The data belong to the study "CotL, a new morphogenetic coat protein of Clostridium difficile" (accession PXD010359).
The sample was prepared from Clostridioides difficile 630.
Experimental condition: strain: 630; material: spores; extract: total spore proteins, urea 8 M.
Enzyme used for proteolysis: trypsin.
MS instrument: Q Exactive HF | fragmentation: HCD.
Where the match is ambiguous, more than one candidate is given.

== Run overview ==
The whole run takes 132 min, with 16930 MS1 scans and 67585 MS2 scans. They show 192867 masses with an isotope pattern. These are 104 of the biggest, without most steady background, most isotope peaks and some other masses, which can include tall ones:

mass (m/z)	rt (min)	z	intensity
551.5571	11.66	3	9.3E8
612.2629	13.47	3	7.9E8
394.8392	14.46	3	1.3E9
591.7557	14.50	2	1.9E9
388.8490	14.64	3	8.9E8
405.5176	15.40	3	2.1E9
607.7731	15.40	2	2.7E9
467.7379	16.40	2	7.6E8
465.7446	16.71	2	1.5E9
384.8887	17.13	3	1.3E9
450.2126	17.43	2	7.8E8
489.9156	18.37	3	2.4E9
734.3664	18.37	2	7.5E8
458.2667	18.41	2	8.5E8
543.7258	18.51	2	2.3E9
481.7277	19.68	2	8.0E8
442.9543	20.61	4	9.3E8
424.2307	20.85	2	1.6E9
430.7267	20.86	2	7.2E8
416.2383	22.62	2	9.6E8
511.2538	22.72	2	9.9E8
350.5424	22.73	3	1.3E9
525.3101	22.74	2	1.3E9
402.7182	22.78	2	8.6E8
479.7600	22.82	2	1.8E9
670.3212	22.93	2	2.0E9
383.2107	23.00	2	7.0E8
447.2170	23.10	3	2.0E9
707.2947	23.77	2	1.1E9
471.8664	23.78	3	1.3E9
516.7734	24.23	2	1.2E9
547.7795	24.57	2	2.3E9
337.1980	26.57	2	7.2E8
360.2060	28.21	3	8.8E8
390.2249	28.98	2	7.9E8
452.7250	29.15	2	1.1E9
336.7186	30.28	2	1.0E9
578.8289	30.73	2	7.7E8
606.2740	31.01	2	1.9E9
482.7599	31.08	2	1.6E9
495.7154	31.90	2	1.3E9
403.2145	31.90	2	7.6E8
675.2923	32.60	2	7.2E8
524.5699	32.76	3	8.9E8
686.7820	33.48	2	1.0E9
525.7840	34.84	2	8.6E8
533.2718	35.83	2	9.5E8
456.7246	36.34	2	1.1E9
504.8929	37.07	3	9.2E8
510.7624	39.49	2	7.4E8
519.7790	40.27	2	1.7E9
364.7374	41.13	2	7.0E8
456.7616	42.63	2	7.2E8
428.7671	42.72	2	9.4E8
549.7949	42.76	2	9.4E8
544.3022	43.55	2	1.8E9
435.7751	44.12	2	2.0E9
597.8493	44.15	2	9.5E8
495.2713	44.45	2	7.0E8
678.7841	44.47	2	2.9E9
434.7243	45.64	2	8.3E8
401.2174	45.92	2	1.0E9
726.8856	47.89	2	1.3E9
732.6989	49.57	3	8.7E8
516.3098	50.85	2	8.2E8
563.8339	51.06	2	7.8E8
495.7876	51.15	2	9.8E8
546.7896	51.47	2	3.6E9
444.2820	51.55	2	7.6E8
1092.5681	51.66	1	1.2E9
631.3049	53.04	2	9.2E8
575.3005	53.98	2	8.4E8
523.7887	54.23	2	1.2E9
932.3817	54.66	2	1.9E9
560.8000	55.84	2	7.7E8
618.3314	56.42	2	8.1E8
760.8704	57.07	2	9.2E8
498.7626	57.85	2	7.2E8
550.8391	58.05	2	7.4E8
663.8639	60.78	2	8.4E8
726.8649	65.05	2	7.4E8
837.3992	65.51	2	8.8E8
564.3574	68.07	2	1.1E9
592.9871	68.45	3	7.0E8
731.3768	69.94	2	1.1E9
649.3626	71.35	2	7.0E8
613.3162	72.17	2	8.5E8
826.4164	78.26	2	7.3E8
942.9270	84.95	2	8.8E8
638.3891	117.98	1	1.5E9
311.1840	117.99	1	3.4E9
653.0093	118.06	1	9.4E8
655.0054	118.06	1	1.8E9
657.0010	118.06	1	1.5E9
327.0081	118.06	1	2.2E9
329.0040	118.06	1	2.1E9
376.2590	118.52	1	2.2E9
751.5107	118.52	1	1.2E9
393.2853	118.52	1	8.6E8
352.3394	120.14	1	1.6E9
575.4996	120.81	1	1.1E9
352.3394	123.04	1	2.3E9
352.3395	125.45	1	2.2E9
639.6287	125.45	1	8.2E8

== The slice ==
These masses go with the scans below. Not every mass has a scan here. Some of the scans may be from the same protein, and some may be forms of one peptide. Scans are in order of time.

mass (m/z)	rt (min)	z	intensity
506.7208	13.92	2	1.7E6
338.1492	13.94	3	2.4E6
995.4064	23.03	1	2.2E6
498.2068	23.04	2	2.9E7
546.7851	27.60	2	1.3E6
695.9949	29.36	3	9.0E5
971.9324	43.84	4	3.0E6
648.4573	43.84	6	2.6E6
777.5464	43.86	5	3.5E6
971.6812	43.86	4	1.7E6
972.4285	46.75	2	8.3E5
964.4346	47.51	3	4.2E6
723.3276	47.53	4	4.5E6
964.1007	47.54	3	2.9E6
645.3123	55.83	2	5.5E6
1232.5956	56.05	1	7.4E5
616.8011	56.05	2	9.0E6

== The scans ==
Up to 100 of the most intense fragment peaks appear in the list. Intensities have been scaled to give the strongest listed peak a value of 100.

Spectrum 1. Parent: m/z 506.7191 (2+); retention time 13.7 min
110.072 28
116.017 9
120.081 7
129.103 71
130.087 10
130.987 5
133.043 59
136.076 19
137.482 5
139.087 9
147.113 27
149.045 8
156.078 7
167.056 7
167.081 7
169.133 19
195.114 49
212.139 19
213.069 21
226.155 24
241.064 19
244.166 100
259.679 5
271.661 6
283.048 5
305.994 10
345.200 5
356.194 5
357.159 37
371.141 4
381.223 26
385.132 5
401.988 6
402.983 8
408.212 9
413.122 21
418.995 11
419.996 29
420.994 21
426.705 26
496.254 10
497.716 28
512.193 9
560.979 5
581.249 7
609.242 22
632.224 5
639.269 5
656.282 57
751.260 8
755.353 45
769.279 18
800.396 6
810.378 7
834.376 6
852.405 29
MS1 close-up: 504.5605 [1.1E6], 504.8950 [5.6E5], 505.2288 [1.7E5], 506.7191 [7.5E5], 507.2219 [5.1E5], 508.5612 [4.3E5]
Plausible peptides:
* C[+57.0215]PVC[+57.0215]DHPK (prob. 99%)
Protein: Rubrerythrin (rbr, Q18A24)
Fragment ions: y1 +K 147.113 | y2 +P 244.166 | y3 +H 381.223 | y4 +D 496.254 | y5 +C[+57.0215] 656.282 | y6 +V 755.353 | y7 +P 852.405 | y7++ 426.705 | b3 +C[+57.0215]PV 357.159 | b5 +C[+57.0215]D 632.224 | b6 +H 769.279 | y1-H2O 129.103 | y1-NH3 130.087 | y2-H2O 226.155 | b6-H2O 751.260 | a1 133.043 | precursor-H2O++ 497.716 | internal C[+57.0215]DH 413.122 | internal VC[+57.0215]DH 512.193 | internal PVC[+57.0215]DH 609.242 | Imm-H 110.072

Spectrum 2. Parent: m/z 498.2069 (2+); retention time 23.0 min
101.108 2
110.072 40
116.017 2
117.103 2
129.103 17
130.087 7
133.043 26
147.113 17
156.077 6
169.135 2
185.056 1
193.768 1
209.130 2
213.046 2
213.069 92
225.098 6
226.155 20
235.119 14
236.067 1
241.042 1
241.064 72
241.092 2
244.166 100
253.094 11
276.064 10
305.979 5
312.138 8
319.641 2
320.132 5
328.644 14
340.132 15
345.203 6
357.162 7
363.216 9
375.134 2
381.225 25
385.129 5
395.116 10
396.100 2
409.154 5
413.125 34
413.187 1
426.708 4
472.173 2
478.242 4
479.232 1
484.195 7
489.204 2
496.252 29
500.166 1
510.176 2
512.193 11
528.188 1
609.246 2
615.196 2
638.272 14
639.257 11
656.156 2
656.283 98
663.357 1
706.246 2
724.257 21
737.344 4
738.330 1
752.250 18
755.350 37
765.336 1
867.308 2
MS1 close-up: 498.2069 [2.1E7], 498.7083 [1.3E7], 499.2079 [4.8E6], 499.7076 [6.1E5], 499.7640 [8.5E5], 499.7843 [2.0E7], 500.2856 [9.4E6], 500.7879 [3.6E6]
Against scan 1, the neutral mass is about 17.02 Da lighter. Shared peaks include scan 1's y1, y2, y3, y4, y5, y6 and y7++. Moved by the same mass: scan 1's b3 to 340.132, b5 to 615.196, b6 to 752.250.
Plausible peptides:
* C[+39.9949]PVC[+57.0215]DHPK (prob. 90%)
Protein: Rubrerythrin (rbr, Q18A24)
Fragment ions: y1 +K 147.113 | y2 +P 244.166 | y3 +H 381.225 | y4 +D 496.252 | y5 +C[+57.0215] 656.283 | y5++ 328.644 | y6 +V 755.350 | y7++ +P 426.708 | b2 +C[+39.9949]P 241.064 | b3 +V 340.132 | b4 +C[+57.0215] 500.166 | b5 +D 615.196 | b6 +H 752.250 | y1-H2O 129.103 | y1-NH3 130.087 | y2-H2O 226.155 | y3-H2O 363.216 | y4-H2O 478.242 | y5-H2O 638.272 | y5-NH3 639.257 | y5-H2O++ 319.641 | y5-NH3++ 320.132 | y6-H2O 737.344 | y6-NH3 738.330 | a1 116.017 | a2 213.069 | a3 312.138 | a6 724.257 | precursor-H2O++ 489.204 | internal DH-CO 225.098 | internal HP 235.119 | internal DH 253.094 | internal C[+57.0215]D 276.064 | internal PVC[+57.0215] 357.162 | internal VC[+57.0215]D 375.134 | internal C[+57.0215]DH 413.125 | internal C[+57.0215]DHP 510.176 | internal VC[+57.0215]DH 512.193 | internal PVC[+57.0215]DH 609.246 | Imm-K 101.108 | Imm-H 110.072 | Imm-C(cam) 133.043

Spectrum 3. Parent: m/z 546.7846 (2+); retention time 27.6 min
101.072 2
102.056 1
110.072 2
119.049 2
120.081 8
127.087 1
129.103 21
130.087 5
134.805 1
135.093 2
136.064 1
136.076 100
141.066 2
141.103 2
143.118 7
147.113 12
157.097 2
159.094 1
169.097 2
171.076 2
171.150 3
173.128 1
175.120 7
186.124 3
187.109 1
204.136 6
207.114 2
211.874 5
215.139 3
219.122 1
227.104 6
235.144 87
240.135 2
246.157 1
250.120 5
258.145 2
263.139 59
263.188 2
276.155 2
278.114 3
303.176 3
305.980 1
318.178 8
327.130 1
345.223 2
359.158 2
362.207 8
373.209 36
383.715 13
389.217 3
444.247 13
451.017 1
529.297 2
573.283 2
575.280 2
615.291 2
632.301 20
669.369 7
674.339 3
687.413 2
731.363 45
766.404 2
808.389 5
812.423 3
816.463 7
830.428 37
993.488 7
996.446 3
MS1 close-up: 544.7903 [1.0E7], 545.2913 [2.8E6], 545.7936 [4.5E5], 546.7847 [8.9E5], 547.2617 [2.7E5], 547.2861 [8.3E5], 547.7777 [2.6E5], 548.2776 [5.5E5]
Plausible peptides:
* VYVGTEAPEK (prob. 99%)
Protein: Rubrerythrin (rbr, Q18A24)
Fragment ions: y1 +K 147.113 | y2 +E 276.155 | y3 +P 373.209 | y4 +A 444.247 | y5 +E 573.283 | y6 +T 674.339 | y7 +G 731.363 | y8 +V 830.428 | y9 +Y 993.488 | b2 +VY 263.139 | b3 +V 362.207 | y1-H2O 129.103 | y1-NH3 130.087 | y2-H2O 258.145 | y8-H2O 812.423 | a2 235.144 | internal AP-CO 141.103 | internal VG 157.097 | internal AP 169.097 | internal PE 227.104 | internal GTEA 359.158 | Imm-E 102.056 | Imm-Y 136.076

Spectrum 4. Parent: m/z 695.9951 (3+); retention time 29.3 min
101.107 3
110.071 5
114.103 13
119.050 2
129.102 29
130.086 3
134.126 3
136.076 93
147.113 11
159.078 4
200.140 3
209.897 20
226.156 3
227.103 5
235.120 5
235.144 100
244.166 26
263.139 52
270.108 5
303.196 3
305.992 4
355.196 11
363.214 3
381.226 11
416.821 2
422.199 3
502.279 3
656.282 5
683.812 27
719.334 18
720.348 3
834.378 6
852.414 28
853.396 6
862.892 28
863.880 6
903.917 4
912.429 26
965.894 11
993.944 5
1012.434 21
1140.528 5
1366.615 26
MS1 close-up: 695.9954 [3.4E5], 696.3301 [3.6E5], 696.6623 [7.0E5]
Compared with scan 3, this peptide measures about 993.41 Da heavier. The peaks in common include that scan's b2 and y1. Moved by the same mass: scan 3's y3 to 1366.615 (y11 here).
Plausible peptides:
* VYVGTEAPEKC[+57.0215]PVC[+57.0215]DHPK (prob. 99%)
Protein: Rubrerythrin (rbr, Q18A24)
Fragment ions: y1 +K 147.113 | y2 +P 244.166 | y3 +H 381.226 | y5 +C[+57.0215]D 656.282 | y7 +PV 852.414 | y8 +C[+57.0215] 1012.434 | y9 +K 1140.528 | y11 +PE 1366.615 | y11++ 683.812 | y12++ +A 719.334 | y14++ +TE 834.378 | y15++ +G 862.892 | y16++ +V 912.429 | y17++ +Y 993.944 | b2 +VY 263.139 | b7 720.348 | b15++ 853.396 | y1-H2O 129.102 | y1-NH3 130.086 | y2-H2O 226.156 | y3-H2O 363.214 | y16-NH3++ 903.917 | a2 235.144 | internal GT 159.078 | internal PE 227.103 | internal HP 235.120 | internal PEK 355.196 | Imm-K 101.107 | Imm-H 110.071 | Imm-Y 136.076

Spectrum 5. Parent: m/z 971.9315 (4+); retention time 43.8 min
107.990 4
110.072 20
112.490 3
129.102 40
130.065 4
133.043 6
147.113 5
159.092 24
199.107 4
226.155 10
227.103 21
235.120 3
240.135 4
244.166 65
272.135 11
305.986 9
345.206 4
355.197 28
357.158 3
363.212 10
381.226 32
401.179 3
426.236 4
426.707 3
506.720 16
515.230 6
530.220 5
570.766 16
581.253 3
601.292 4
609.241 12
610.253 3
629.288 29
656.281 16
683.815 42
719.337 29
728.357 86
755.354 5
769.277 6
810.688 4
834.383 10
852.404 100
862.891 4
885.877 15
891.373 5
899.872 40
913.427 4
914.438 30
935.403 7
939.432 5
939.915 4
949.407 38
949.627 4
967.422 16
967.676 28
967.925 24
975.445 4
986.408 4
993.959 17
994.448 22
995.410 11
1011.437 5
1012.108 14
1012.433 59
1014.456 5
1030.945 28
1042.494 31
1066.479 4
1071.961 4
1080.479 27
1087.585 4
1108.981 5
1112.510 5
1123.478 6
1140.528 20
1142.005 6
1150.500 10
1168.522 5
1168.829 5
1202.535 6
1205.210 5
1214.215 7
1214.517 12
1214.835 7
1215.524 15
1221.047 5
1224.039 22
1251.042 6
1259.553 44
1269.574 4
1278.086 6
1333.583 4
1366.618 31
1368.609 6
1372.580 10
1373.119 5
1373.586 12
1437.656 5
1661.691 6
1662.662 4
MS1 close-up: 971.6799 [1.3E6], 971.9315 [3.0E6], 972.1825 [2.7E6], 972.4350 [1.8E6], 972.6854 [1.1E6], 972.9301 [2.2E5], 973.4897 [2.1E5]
Plausible peptides:
* RDEEVVWQC[+57.0215]QNC[+57.0215]GHVYVGTEAPEKC[+57.0215]PVC[+57.0215]DHPK as its M+1 isotope (prob. 99%)
Protein: Rubrerythrin (rbr, Q18A24)
Fragment ions: y1 +K 147.113 | y2 +P 244.166 | y3 +H 381.226 | y5 +C[+57.0215]D 656.281 | y6 +V 755.354 | y7 +P 852.404 | y7++ 426.707 | y8 +C[+57.0215] 1012.433 | y8++ 506.720 | y9 +K 1140.528 | y9++ 570.766 | y10 +E 1269.574 | y11 +P 1366.618 | y11++ 683.815 | y12 +A 1437.656 | y12++ 719.337 | y14++ +TE 834.383 | y15++ +G 862.891 | y17++ +YV 993.959 | b2 +RD 272.135 | b3 +E 401.179 | b4 +E 530.220 | b5 +V 629.288 | b6 +V 728.357 | b7 +W 914.438 | b8 +Q 1042.494 | b9 +C[+57.0215] 1202.535 | b13 1661.691 | b14++ +H 899.872 | b15++ +V 949.407 | b16++ +Y 1030.945 | b17++ +V 1080.479 | b18++ +G 1108.981 | b20++ +TE 1224.039 | b21++ +A 1259.553 | b23++ +PE 1372.580 | b25+++ +KC[+57.0215] 1011.437 | b29+++ 1168.522 | y1-H2O 129.102 | y2-H2O 226.155 | y3-H2O 363.212 | y8-NH3 995.410 | b14-NH3++ 891.373 | b17-NH3++ 1071.961 | b19-H2O++ 1150.500 | b20-NH3++ 1215.524 | b21-NH3++ 1251.042 | a5 601.292 | precursor-NH3++++ 967.422 | internal PE-CO 199.107 | internal PE 227.103 | internal HP 235.120 | internal PEK 355.197 | internal C[+57.0215]PV 357.158 | internal APEK 426.236 | internal PEKC[+57.0215] 515.230 | Imm-H 110.072 | Imm-C(cam) 133.043 | Imm-W 159.092 | precursor-NH3++++ 13C 967.676 | precursor-NH3++++ 13C2 967.925

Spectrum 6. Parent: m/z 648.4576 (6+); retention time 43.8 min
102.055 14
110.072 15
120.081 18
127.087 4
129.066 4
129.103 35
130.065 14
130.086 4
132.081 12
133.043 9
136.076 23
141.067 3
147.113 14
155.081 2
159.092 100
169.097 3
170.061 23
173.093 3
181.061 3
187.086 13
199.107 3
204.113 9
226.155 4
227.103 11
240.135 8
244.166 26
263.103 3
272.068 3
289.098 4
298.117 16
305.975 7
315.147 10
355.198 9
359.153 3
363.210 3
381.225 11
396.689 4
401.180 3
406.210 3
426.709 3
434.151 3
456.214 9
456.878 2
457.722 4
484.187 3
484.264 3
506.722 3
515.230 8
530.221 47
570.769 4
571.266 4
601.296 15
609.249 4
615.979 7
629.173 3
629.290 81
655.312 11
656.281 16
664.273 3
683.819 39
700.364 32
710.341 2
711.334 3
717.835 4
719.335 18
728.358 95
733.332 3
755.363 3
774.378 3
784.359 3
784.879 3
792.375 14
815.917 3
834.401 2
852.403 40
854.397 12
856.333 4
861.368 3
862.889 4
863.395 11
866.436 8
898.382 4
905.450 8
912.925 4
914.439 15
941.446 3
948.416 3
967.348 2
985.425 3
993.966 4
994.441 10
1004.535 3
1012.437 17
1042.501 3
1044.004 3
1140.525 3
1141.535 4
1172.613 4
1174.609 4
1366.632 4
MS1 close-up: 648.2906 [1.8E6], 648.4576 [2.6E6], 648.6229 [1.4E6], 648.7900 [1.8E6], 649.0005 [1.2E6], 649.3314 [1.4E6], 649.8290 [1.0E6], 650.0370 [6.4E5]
Plausible peptides:
* RDEEVVWQC[+57.0215]QNC[+57.0215]GHVYVGTEAPEKC[+57.0215]PVC[+57.0215]DHPK as its M+2 isotope (prob. 95%)
Protein: Rubrerythrin (rbr, Q18A24)
Fragment ions: y1 +K 147.113 | y2 +P 244.166 | y3 +H 381.225 | y5 +C[+57.0215]D 656.281 | y7 +PV 852.403 | y7++ 426.709 | y8 +C[+57.0215] 1012.437 | y8++ 506.722 | y9 +K 1140.525 | y9++ 570.769 | y11 +PE 1366.632 | y11++ 683.819 | y11+++ 456.214 | y12++ +A 719.335 | y15++ +GTE 862.889 | y17++ +YV 993.966 | b3 +RDE 401.180 | b4 +E 530.221 | b5 +V 629.290 | b5++ 315.147 | b6 +V 728.358 | b7 +W 914.439 | b7++ 457.722 | b8 +Q 1042.501 | y1-H2O 129.103 | y1-NH3 130.086 | y2-H2O 226.155 | y7-H2O 834.401 | b6-H2O 710.341 | b6-NH3 711.334 | a5 601.296 | a6 700.364 | internal AP 169.097 | internal PE-CO 199.107 | internal PE 227.103 | internal QC[+57.0215] 289.098 | internal PEK 355.198 | internal PEKC[+57.0215] 515.230 | internal PVC[+57.0215]DH 609.249 | Imm-E 102.055 | Imm-H 110.072 | Imm-C(cam) 133.043 | Imm-Y 136.076 | Imm-W 159.092 | y9++ 13C 571.266 | y15++ 13C 863.395 | y9 13C 1141.535

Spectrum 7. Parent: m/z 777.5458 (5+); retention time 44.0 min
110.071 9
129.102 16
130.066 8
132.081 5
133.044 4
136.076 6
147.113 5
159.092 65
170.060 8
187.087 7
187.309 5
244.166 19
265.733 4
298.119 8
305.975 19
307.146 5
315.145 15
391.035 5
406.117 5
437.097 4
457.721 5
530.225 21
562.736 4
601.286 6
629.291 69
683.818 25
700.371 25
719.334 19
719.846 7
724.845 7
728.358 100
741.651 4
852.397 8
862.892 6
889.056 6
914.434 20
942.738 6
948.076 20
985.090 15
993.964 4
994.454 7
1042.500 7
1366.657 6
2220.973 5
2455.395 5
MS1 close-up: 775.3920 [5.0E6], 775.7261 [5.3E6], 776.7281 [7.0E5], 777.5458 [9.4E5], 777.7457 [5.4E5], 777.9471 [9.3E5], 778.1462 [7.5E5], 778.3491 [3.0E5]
Compared with scan 4, this peptide measures about 1797.73 Da heavier. Recurring here: scan 4's y1, y2, y7, y11++, y12++, y15++ and y17++.
Plausible peptides:
* RDEEVVWQC[+57.0215]QNC[+57.0215]GHVYVGTEAPEKC[+57.0215]PVC[+57.0215]DHPK (prob. 90%)
Protein: Rubrerythrin (rbr, Q18A24)
Fragment ions: y1 +K 147.113 | y2 +P 244.166 | y7 852.397 | y11++ 683.818 | y12++ +A 719.334 | y15++ +GTE 862.892 | y17++ +YV 993.964 | y24+++ 948.076 | b4 530.225 | b5 +V 629.291 | b5++ 315.145 | b6 +V 728.358 | b7 +W 914.434 | b7++ 457.721 | b8 +Q 1042.500 | y1-H2O 129.102 | Imm-H 110.071 | Imm-C(cam) 133.044 | Imm-Y 136.076 | Imm-W 159.092

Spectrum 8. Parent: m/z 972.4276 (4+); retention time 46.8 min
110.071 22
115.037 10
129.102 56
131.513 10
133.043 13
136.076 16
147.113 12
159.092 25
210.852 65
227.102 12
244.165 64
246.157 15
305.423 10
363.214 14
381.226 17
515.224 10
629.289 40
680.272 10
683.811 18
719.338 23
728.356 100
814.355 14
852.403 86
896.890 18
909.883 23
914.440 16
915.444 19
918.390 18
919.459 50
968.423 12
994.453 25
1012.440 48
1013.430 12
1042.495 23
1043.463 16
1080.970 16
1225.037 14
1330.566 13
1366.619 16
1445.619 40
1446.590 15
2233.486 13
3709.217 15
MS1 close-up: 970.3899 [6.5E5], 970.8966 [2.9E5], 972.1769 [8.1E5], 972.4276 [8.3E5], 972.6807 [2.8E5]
Plausible peptides:
* RDEEVVWQC[+57.0215]QN[+0.9840]C[+57.0215]GHVYVGTEAPEKC[+57.0215]PVC[+57.0215]DHPK as its M+2 isotope (prob. 85%)
* RDEEVVWQC[+57.0215]Q[+0.9840]NC[+57.0215]GHVYVGTEAPEKC[+57.0215]PVC[+57.0215]DHPK as its M+2 isotope (prob. 5%)
Protein: Rubrerythrin (rbr, Q18A24)
Fragment ions for the first candidate: y1 +K 147.113 | y2 +P 244.165 | y3 +H 381.226 | y7 852.403 | y8 +C[+57.0215] 1012.440 | y11 +PEK 1366.619 | y11++ 683.811 | y12++ +A 719.338 | b5 629.289 | b6 +V 728.356 | b7 +W 914.440 | b8 +Q 1042.495 | b10 +C[+57.0215]Q 1330.566 | b11 +N[+0.9840] 1445.619 | b17++ 1080.970 | y1-H2O 129.102 | y3-H2O 363.214 | internal PE 227.102 | Imm-H 110.071 | Imm-C(cam) 133.043 | Imm-Y 136.076 | Imm-W 159.092 | b7 13C 915.444

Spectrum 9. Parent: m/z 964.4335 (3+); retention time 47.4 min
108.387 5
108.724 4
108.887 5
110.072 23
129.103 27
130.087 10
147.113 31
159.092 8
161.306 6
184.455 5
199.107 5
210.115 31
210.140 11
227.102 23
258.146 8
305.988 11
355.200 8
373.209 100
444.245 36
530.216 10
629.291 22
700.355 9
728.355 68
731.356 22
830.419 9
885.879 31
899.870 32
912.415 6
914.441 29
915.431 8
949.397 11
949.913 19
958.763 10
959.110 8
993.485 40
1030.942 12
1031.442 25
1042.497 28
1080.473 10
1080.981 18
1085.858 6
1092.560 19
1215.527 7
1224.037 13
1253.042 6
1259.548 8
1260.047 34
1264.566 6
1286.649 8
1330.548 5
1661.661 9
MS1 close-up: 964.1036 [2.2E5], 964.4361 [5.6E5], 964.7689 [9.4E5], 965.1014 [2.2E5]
Plausible peptides:
* RDEEVVWQC[+57.0215]QNC[+57.0215]GHVYVGTEAPEK as its M+1 isotope (prob. 99%)
Protein: Rubrerythrin (rbr, Q18A24)
Fragment ions: y1 +K 147.113 | y3 +PE 373.209 | y4 +A 444.245 | y7 +GTE 731.356 | y8 +V 830.419 | y9 +Y 993.485 | y10 +V 1092.560 | y12 +GH 1286.649 | b4 530.216 | b5 +V 629.291 | b6 +V 728.355 | b7 +W 914.441 | b8 +Q 1042.497 | b13 1661.661 | b14++ +H 899.870 | b15++ +V 949.397 | b16++ +Y 1030.942 | b17++ +V 1080.473 | b20++ +GTE 1224.037 | b21++ +A 1259.548 | y1-H2O 129.103 | y1-NH3 130.087 | y2-H2O 258.146 | y3-H2O 355.200 | b20-NH3++ 1215.527 | internal PE-CO 199.107 | internal PE 227.102 | Imm-H 110.072 | Imm-W 159.092 | b16++ 13C 1031.442 | b17++ 13C 1080.981 | b21++ 13C 1260.047

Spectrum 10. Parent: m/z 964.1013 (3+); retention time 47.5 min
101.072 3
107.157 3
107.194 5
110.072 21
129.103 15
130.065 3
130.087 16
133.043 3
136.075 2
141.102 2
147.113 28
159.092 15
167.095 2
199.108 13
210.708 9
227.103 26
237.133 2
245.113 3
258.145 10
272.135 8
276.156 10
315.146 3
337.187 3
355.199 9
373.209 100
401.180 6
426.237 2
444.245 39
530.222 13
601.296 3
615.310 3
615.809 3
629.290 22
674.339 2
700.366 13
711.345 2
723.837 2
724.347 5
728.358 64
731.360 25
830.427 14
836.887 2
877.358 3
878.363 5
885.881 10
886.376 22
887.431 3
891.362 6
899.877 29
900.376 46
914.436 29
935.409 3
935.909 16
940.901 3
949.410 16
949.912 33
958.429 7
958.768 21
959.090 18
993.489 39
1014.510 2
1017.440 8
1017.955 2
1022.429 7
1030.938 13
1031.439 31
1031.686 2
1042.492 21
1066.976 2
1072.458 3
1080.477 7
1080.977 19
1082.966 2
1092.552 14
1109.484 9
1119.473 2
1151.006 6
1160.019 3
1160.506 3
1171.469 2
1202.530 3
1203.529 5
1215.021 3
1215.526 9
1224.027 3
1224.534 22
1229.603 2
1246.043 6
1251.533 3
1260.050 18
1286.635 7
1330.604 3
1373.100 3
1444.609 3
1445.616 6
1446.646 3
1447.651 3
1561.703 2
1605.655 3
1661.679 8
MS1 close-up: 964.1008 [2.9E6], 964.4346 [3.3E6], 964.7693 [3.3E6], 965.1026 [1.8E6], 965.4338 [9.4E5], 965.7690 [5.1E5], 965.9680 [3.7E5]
Relative to scan 7, this peptide measures about 993.41 Da lighter. The peaks in common include that scan's b4, b5, b5++, b6, b7, b8 and y1.
Plausible peptides:
* RDEEVVWQC[+57.0215]QNC[+57.0215]GHVYVGTEAPEK (prob. 99%)
Protein: Rubrerythrin (rbr, Q18A24)
Fragment ions: y1 +K 147.113 | y2 +E 276.156 | y3 +P 373.209 | y4 +A 444.245 | y6 +TE 674.339 | y7 +G 731.360 | y8 +V 830.427 | y9 +Y 993.489 | y10 +V 1092.552 | y11 +H 1229.603 | y11++ 615.310 | y12 +G 1286.635 | y13++ +C[+57.0215] 723.837 | b2 +RD 272.135 | b3 +E 401.180 | b4 +E 530.222 | b5 +V 629.290 | b5++ 315.146 | b6 +V 728.358 | b7 +W 914.436 | b8 +Q 1042.492 | b9 +C[+57.0215] 1202.530 | b10 +Q 1330.604 | b11 +N 1444.609 | b13 +C[+57.0215]G 1661.679 | b14++ +H 899.877 | b15++ +V 949.410 | b16++ +Y 1030.938 | b17++ +V 1080.477 | b20++ +GTE 1224.027 | y1-H2O 129.103 | y1-NH3 130.087 | y2-H2O 258.145 | y3-H2O 355.199 | y4-H2O 426.237 | b14-NH3++ 891.362 | b15-NH3++ 940.901 | b16-NH3++ 1022.429 | b19-NH3++ 1151.006 | b20-H2O++ 1215.021 | b20-NH3++ 1215.526 | a5 601.296 | a6 700.366 | precursor-NH3+++ 958.429 | internal PE-CO 199.108 | internal PE 227.103 | internal HV 237.133 | Imm-Q 101.072 | Imm-H 110.072 | Imm-C(cam) 133.043 | Imm-Y 136.075 | Imm-W 159.092 | y11++ 13C 615.809 | b14++ 13C 900.376 | b15++ 13C 949.912 | precursor-NH3+++ 13C 958.768 | b16++ 13C 1031.439

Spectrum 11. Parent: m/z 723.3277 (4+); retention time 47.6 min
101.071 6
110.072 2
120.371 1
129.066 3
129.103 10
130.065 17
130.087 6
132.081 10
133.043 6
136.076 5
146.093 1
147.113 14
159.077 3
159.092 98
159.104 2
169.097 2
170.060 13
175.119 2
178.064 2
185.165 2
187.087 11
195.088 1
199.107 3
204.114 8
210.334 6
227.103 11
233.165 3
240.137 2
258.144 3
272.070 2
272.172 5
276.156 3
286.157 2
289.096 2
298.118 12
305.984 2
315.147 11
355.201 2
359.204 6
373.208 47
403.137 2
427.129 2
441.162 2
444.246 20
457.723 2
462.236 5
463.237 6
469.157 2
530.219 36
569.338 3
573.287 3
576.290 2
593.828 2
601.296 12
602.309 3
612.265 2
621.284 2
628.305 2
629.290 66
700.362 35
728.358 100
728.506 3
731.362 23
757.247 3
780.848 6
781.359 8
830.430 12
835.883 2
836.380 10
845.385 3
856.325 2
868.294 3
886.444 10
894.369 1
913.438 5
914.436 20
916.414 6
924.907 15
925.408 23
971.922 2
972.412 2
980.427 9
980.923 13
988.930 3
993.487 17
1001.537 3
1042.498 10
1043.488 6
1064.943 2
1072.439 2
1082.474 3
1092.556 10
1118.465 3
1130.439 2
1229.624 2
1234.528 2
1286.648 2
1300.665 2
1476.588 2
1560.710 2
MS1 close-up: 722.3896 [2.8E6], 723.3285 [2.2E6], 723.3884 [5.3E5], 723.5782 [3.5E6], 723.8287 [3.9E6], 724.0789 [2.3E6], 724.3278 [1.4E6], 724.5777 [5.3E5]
Same neutral mass as scan 10, at another charge and at about the same time. The peaks in common include scan 10's y3, y4, y7, y8, y9, y10, y11 and y12.
Plausible peptides:
* RDEEVVWQC[+57.0215]QNC[+57.0215]GHVYVGTEAPEK (prob. 99%)
Protein: Rubrerythrin (rbr, Q18A24)
Fragment ions: y1 +K 147.113 | y2 +E 276.156 | y3 +P 373.208 | y4 +A 444.246 | y5 +E 573.287 | y7 +GT 731.362 | y8 +V 830.430 | y9 +Y 993.487 | y10 +V 1092.556 | y11 +H 1229.624 | y12 +G 1286.648 | y14 +NC[+57.0215] 1560.710 | y14++ 780.848 | y16++ +C[+57.0215]Q 924.907 | y17++ +Q 988.930 | b4 530.219 | b5 +V 629.290 | b5++ 315.147 | b6 +V 728.358 | b7 +W 914.436 | b7++ 457.723 | b8 +Q 1042.498 | y1-H2O 129.103 | y1-NH3 130.087 | y2-H2O 258.144 | y3-H2O 355.201 | y15-H2O++ 835.883 | y15-NH3++ 836.380 | y17-NH3++ 980.427 | b5-NH3 612.265 | a5 601.296 | a6 700.362 | a7 886.444 | internal GT 159.077 | internal AP 169.097 | internal GH 195.088 | internal PE-CO 199.107 | internal PE 227.103 | internal VW 286.157 | internal QC[+57.0215] 289.096 | internal C[+57.0215]QN 403.137 | Imm-Q 101.071 | Imm-H 110.072 | Imm-C(cam) 133.043 | Imm-Y 136.076 | Imm-W 159.092 | y16++ 13C 925.408 | y17-NH3++ 13C 980.923

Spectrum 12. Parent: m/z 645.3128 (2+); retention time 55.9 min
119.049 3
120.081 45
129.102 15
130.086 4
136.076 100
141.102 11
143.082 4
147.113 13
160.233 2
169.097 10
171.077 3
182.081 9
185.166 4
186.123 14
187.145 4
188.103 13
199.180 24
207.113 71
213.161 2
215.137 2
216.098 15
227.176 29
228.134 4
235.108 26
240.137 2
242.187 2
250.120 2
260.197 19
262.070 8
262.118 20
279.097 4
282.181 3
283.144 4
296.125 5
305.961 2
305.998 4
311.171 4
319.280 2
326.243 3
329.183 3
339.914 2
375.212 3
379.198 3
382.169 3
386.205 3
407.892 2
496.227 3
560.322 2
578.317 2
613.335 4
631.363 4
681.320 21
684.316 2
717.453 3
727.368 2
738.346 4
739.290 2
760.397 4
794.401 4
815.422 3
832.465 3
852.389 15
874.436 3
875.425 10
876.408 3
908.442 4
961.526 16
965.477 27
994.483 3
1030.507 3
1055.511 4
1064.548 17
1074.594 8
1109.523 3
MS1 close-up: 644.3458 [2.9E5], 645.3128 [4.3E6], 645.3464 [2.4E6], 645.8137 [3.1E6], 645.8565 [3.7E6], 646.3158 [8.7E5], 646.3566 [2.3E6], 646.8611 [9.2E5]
Plausible peptides:
* AYFNIK[+57.0215]AENY (prob. 55%)
* AYFNIKAE[+57.0215]NY (prob. 15%)
* another sequence or form (prob. 30%)
Localization is not certain.
Protein: Rubrerythrin (rbr, Q18A24), if the peptide is right
Fragment ions for the first candidate: y1 +Y 182.081 | y2 +N 296.125 | y5 +K[+57.0215]AE 681.320 | y6 +I 794.401 | y7 +N 908.442 | y8 +F 1055.511 | b2 +AY 235.108 | b3 +F 382.169 | b4 +N 496.227 | b8 994.483 | y2-NH3 279.097 | a2 207.113 | internal NI 228.134 | internal FN 262.118 | internal K[+57.0215]AE 386.205 | internal FNIK[+57.0215] 560.322 | Imm-F 120.081 | Imm-Y 136.076

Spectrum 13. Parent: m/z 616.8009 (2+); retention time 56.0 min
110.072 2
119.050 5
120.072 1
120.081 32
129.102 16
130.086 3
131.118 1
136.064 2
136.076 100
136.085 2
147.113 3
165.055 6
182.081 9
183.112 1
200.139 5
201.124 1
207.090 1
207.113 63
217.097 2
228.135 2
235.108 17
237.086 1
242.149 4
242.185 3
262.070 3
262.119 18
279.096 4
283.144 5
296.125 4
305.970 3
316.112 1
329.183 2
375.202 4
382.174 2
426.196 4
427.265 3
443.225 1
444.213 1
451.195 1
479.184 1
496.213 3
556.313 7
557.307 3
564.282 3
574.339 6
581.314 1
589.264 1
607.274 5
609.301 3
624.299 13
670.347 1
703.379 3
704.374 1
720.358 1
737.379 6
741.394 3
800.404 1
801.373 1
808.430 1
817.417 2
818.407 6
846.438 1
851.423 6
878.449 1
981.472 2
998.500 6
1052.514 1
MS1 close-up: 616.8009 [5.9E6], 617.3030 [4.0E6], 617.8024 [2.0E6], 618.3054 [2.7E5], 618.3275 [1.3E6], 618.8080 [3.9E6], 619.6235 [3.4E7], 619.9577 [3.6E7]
Plausible peptides:
* AYFNIKAENY (prob. 99%)
Protein: Rubrerythrin (rbr, Q18A24)
Fragment ions: y1 +Y 182.081 | y2 +N 296.125 | y5 +KAE 624.299 | y6 +I 737.379 | y7 +N 851.423 | y8 +F 998.500 | b2 +AY 235.108 | b3 +F 382.174 | b4 +N 496.213 | b5 +I 609.301 | b7 +KA 808.430 | y2-NH3 279.096 | y5-NH3 607.274 | y8-NH3 981.472 | b2-H2O 217.097 | b4-NH3 479.184 | b6-NH3 720.358 | a2 207.113 | internal KA 200.139 | internal NI 228.135 | internal IK 242.185 | internal FN 262.119 | internal KAE 329.183 | internal FNI 375.202 | internal NIKA 427.265 | internal KAEN 443.225 | Imm-F 120.081 | Imm-Y 136.076

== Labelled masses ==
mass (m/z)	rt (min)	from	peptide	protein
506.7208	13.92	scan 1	C[+57.0215]PVC[+57.0215]DHPK	rbr
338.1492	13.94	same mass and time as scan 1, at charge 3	C[+57.0215]PVC[+57.0215]DHPK	rbr
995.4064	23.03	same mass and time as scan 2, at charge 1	C[+39.9949]PVC[+57.0215]DHPK	rbr
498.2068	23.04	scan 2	C[+39.9949]PVC[+57.0215]DHPK	rbr
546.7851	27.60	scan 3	VYVGTEAPEK	rbr
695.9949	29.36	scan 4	VYVGTEAPEKC[+57.0215]PVC[+57.0215]DHPK	rbr
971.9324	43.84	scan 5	RDEEVVWQC[+57.0215]QNC[+57.0215]GHVYVGTEAPEKC[+57.0215]PVC[+57.0215]DHPK as its M+1 isotope	rbr
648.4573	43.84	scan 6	RDEEVVWQC[+57.0215]QNC[+57.0215]GHVYVGTEAPEKC[+57.0215]PVC[+57.0215]DHPK as its M+2 isotope	rbr
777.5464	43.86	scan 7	RDEEVVWQC[+57.0215]QNC[+57.0215]GHVYVGTEAPEKC[+57.0215]PVC[+57.0215]DHPK	rbr
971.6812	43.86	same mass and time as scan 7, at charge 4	RDEEVVWQC[+57.0215]QNC[+57.0215]GHVYVGTEAPEKC[+57.0215]PVC[+57.0215]DHPK	rbr
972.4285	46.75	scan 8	RDEEVVWQC[+57.0215]QN[+0.9840]C[+57.0215]GHVYVGTEAPEKC[+57.0215]PVC[+57.0215]DHPK as its M+2 isotope	rbr
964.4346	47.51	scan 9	RDEEVVWQC[+57.0215]QNC[+57.0215]GHVYVGTEAPEK as its M+1 isotope	rbr
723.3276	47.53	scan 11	RDEEVVWQC[+57.0215]QNC[+57.0215]GHVYVGTEAPEK	rbr
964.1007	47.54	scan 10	RDEEVVWQC[+57.0215]QNC[+57.0215]GHVYVGTEAPEK	rbr
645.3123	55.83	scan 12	AYFNIK[+57.0215]AENY (uncertain)	rbr, if the peptide is right
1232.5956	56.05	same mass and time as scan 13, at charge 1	AYFNIKAENY	rbr
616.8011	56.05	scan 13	AYFNIKAENY	rbr

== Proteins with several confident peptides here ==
- Scans 1, 2, 3, 4, 5, 6, 7, 8, 9, 10, 11 and 13: 6 peptides of Rubrerythrin (rbr, Q18A24). These scans cover residues 137-178 of its 178 residues. Scan 12 may belong here too.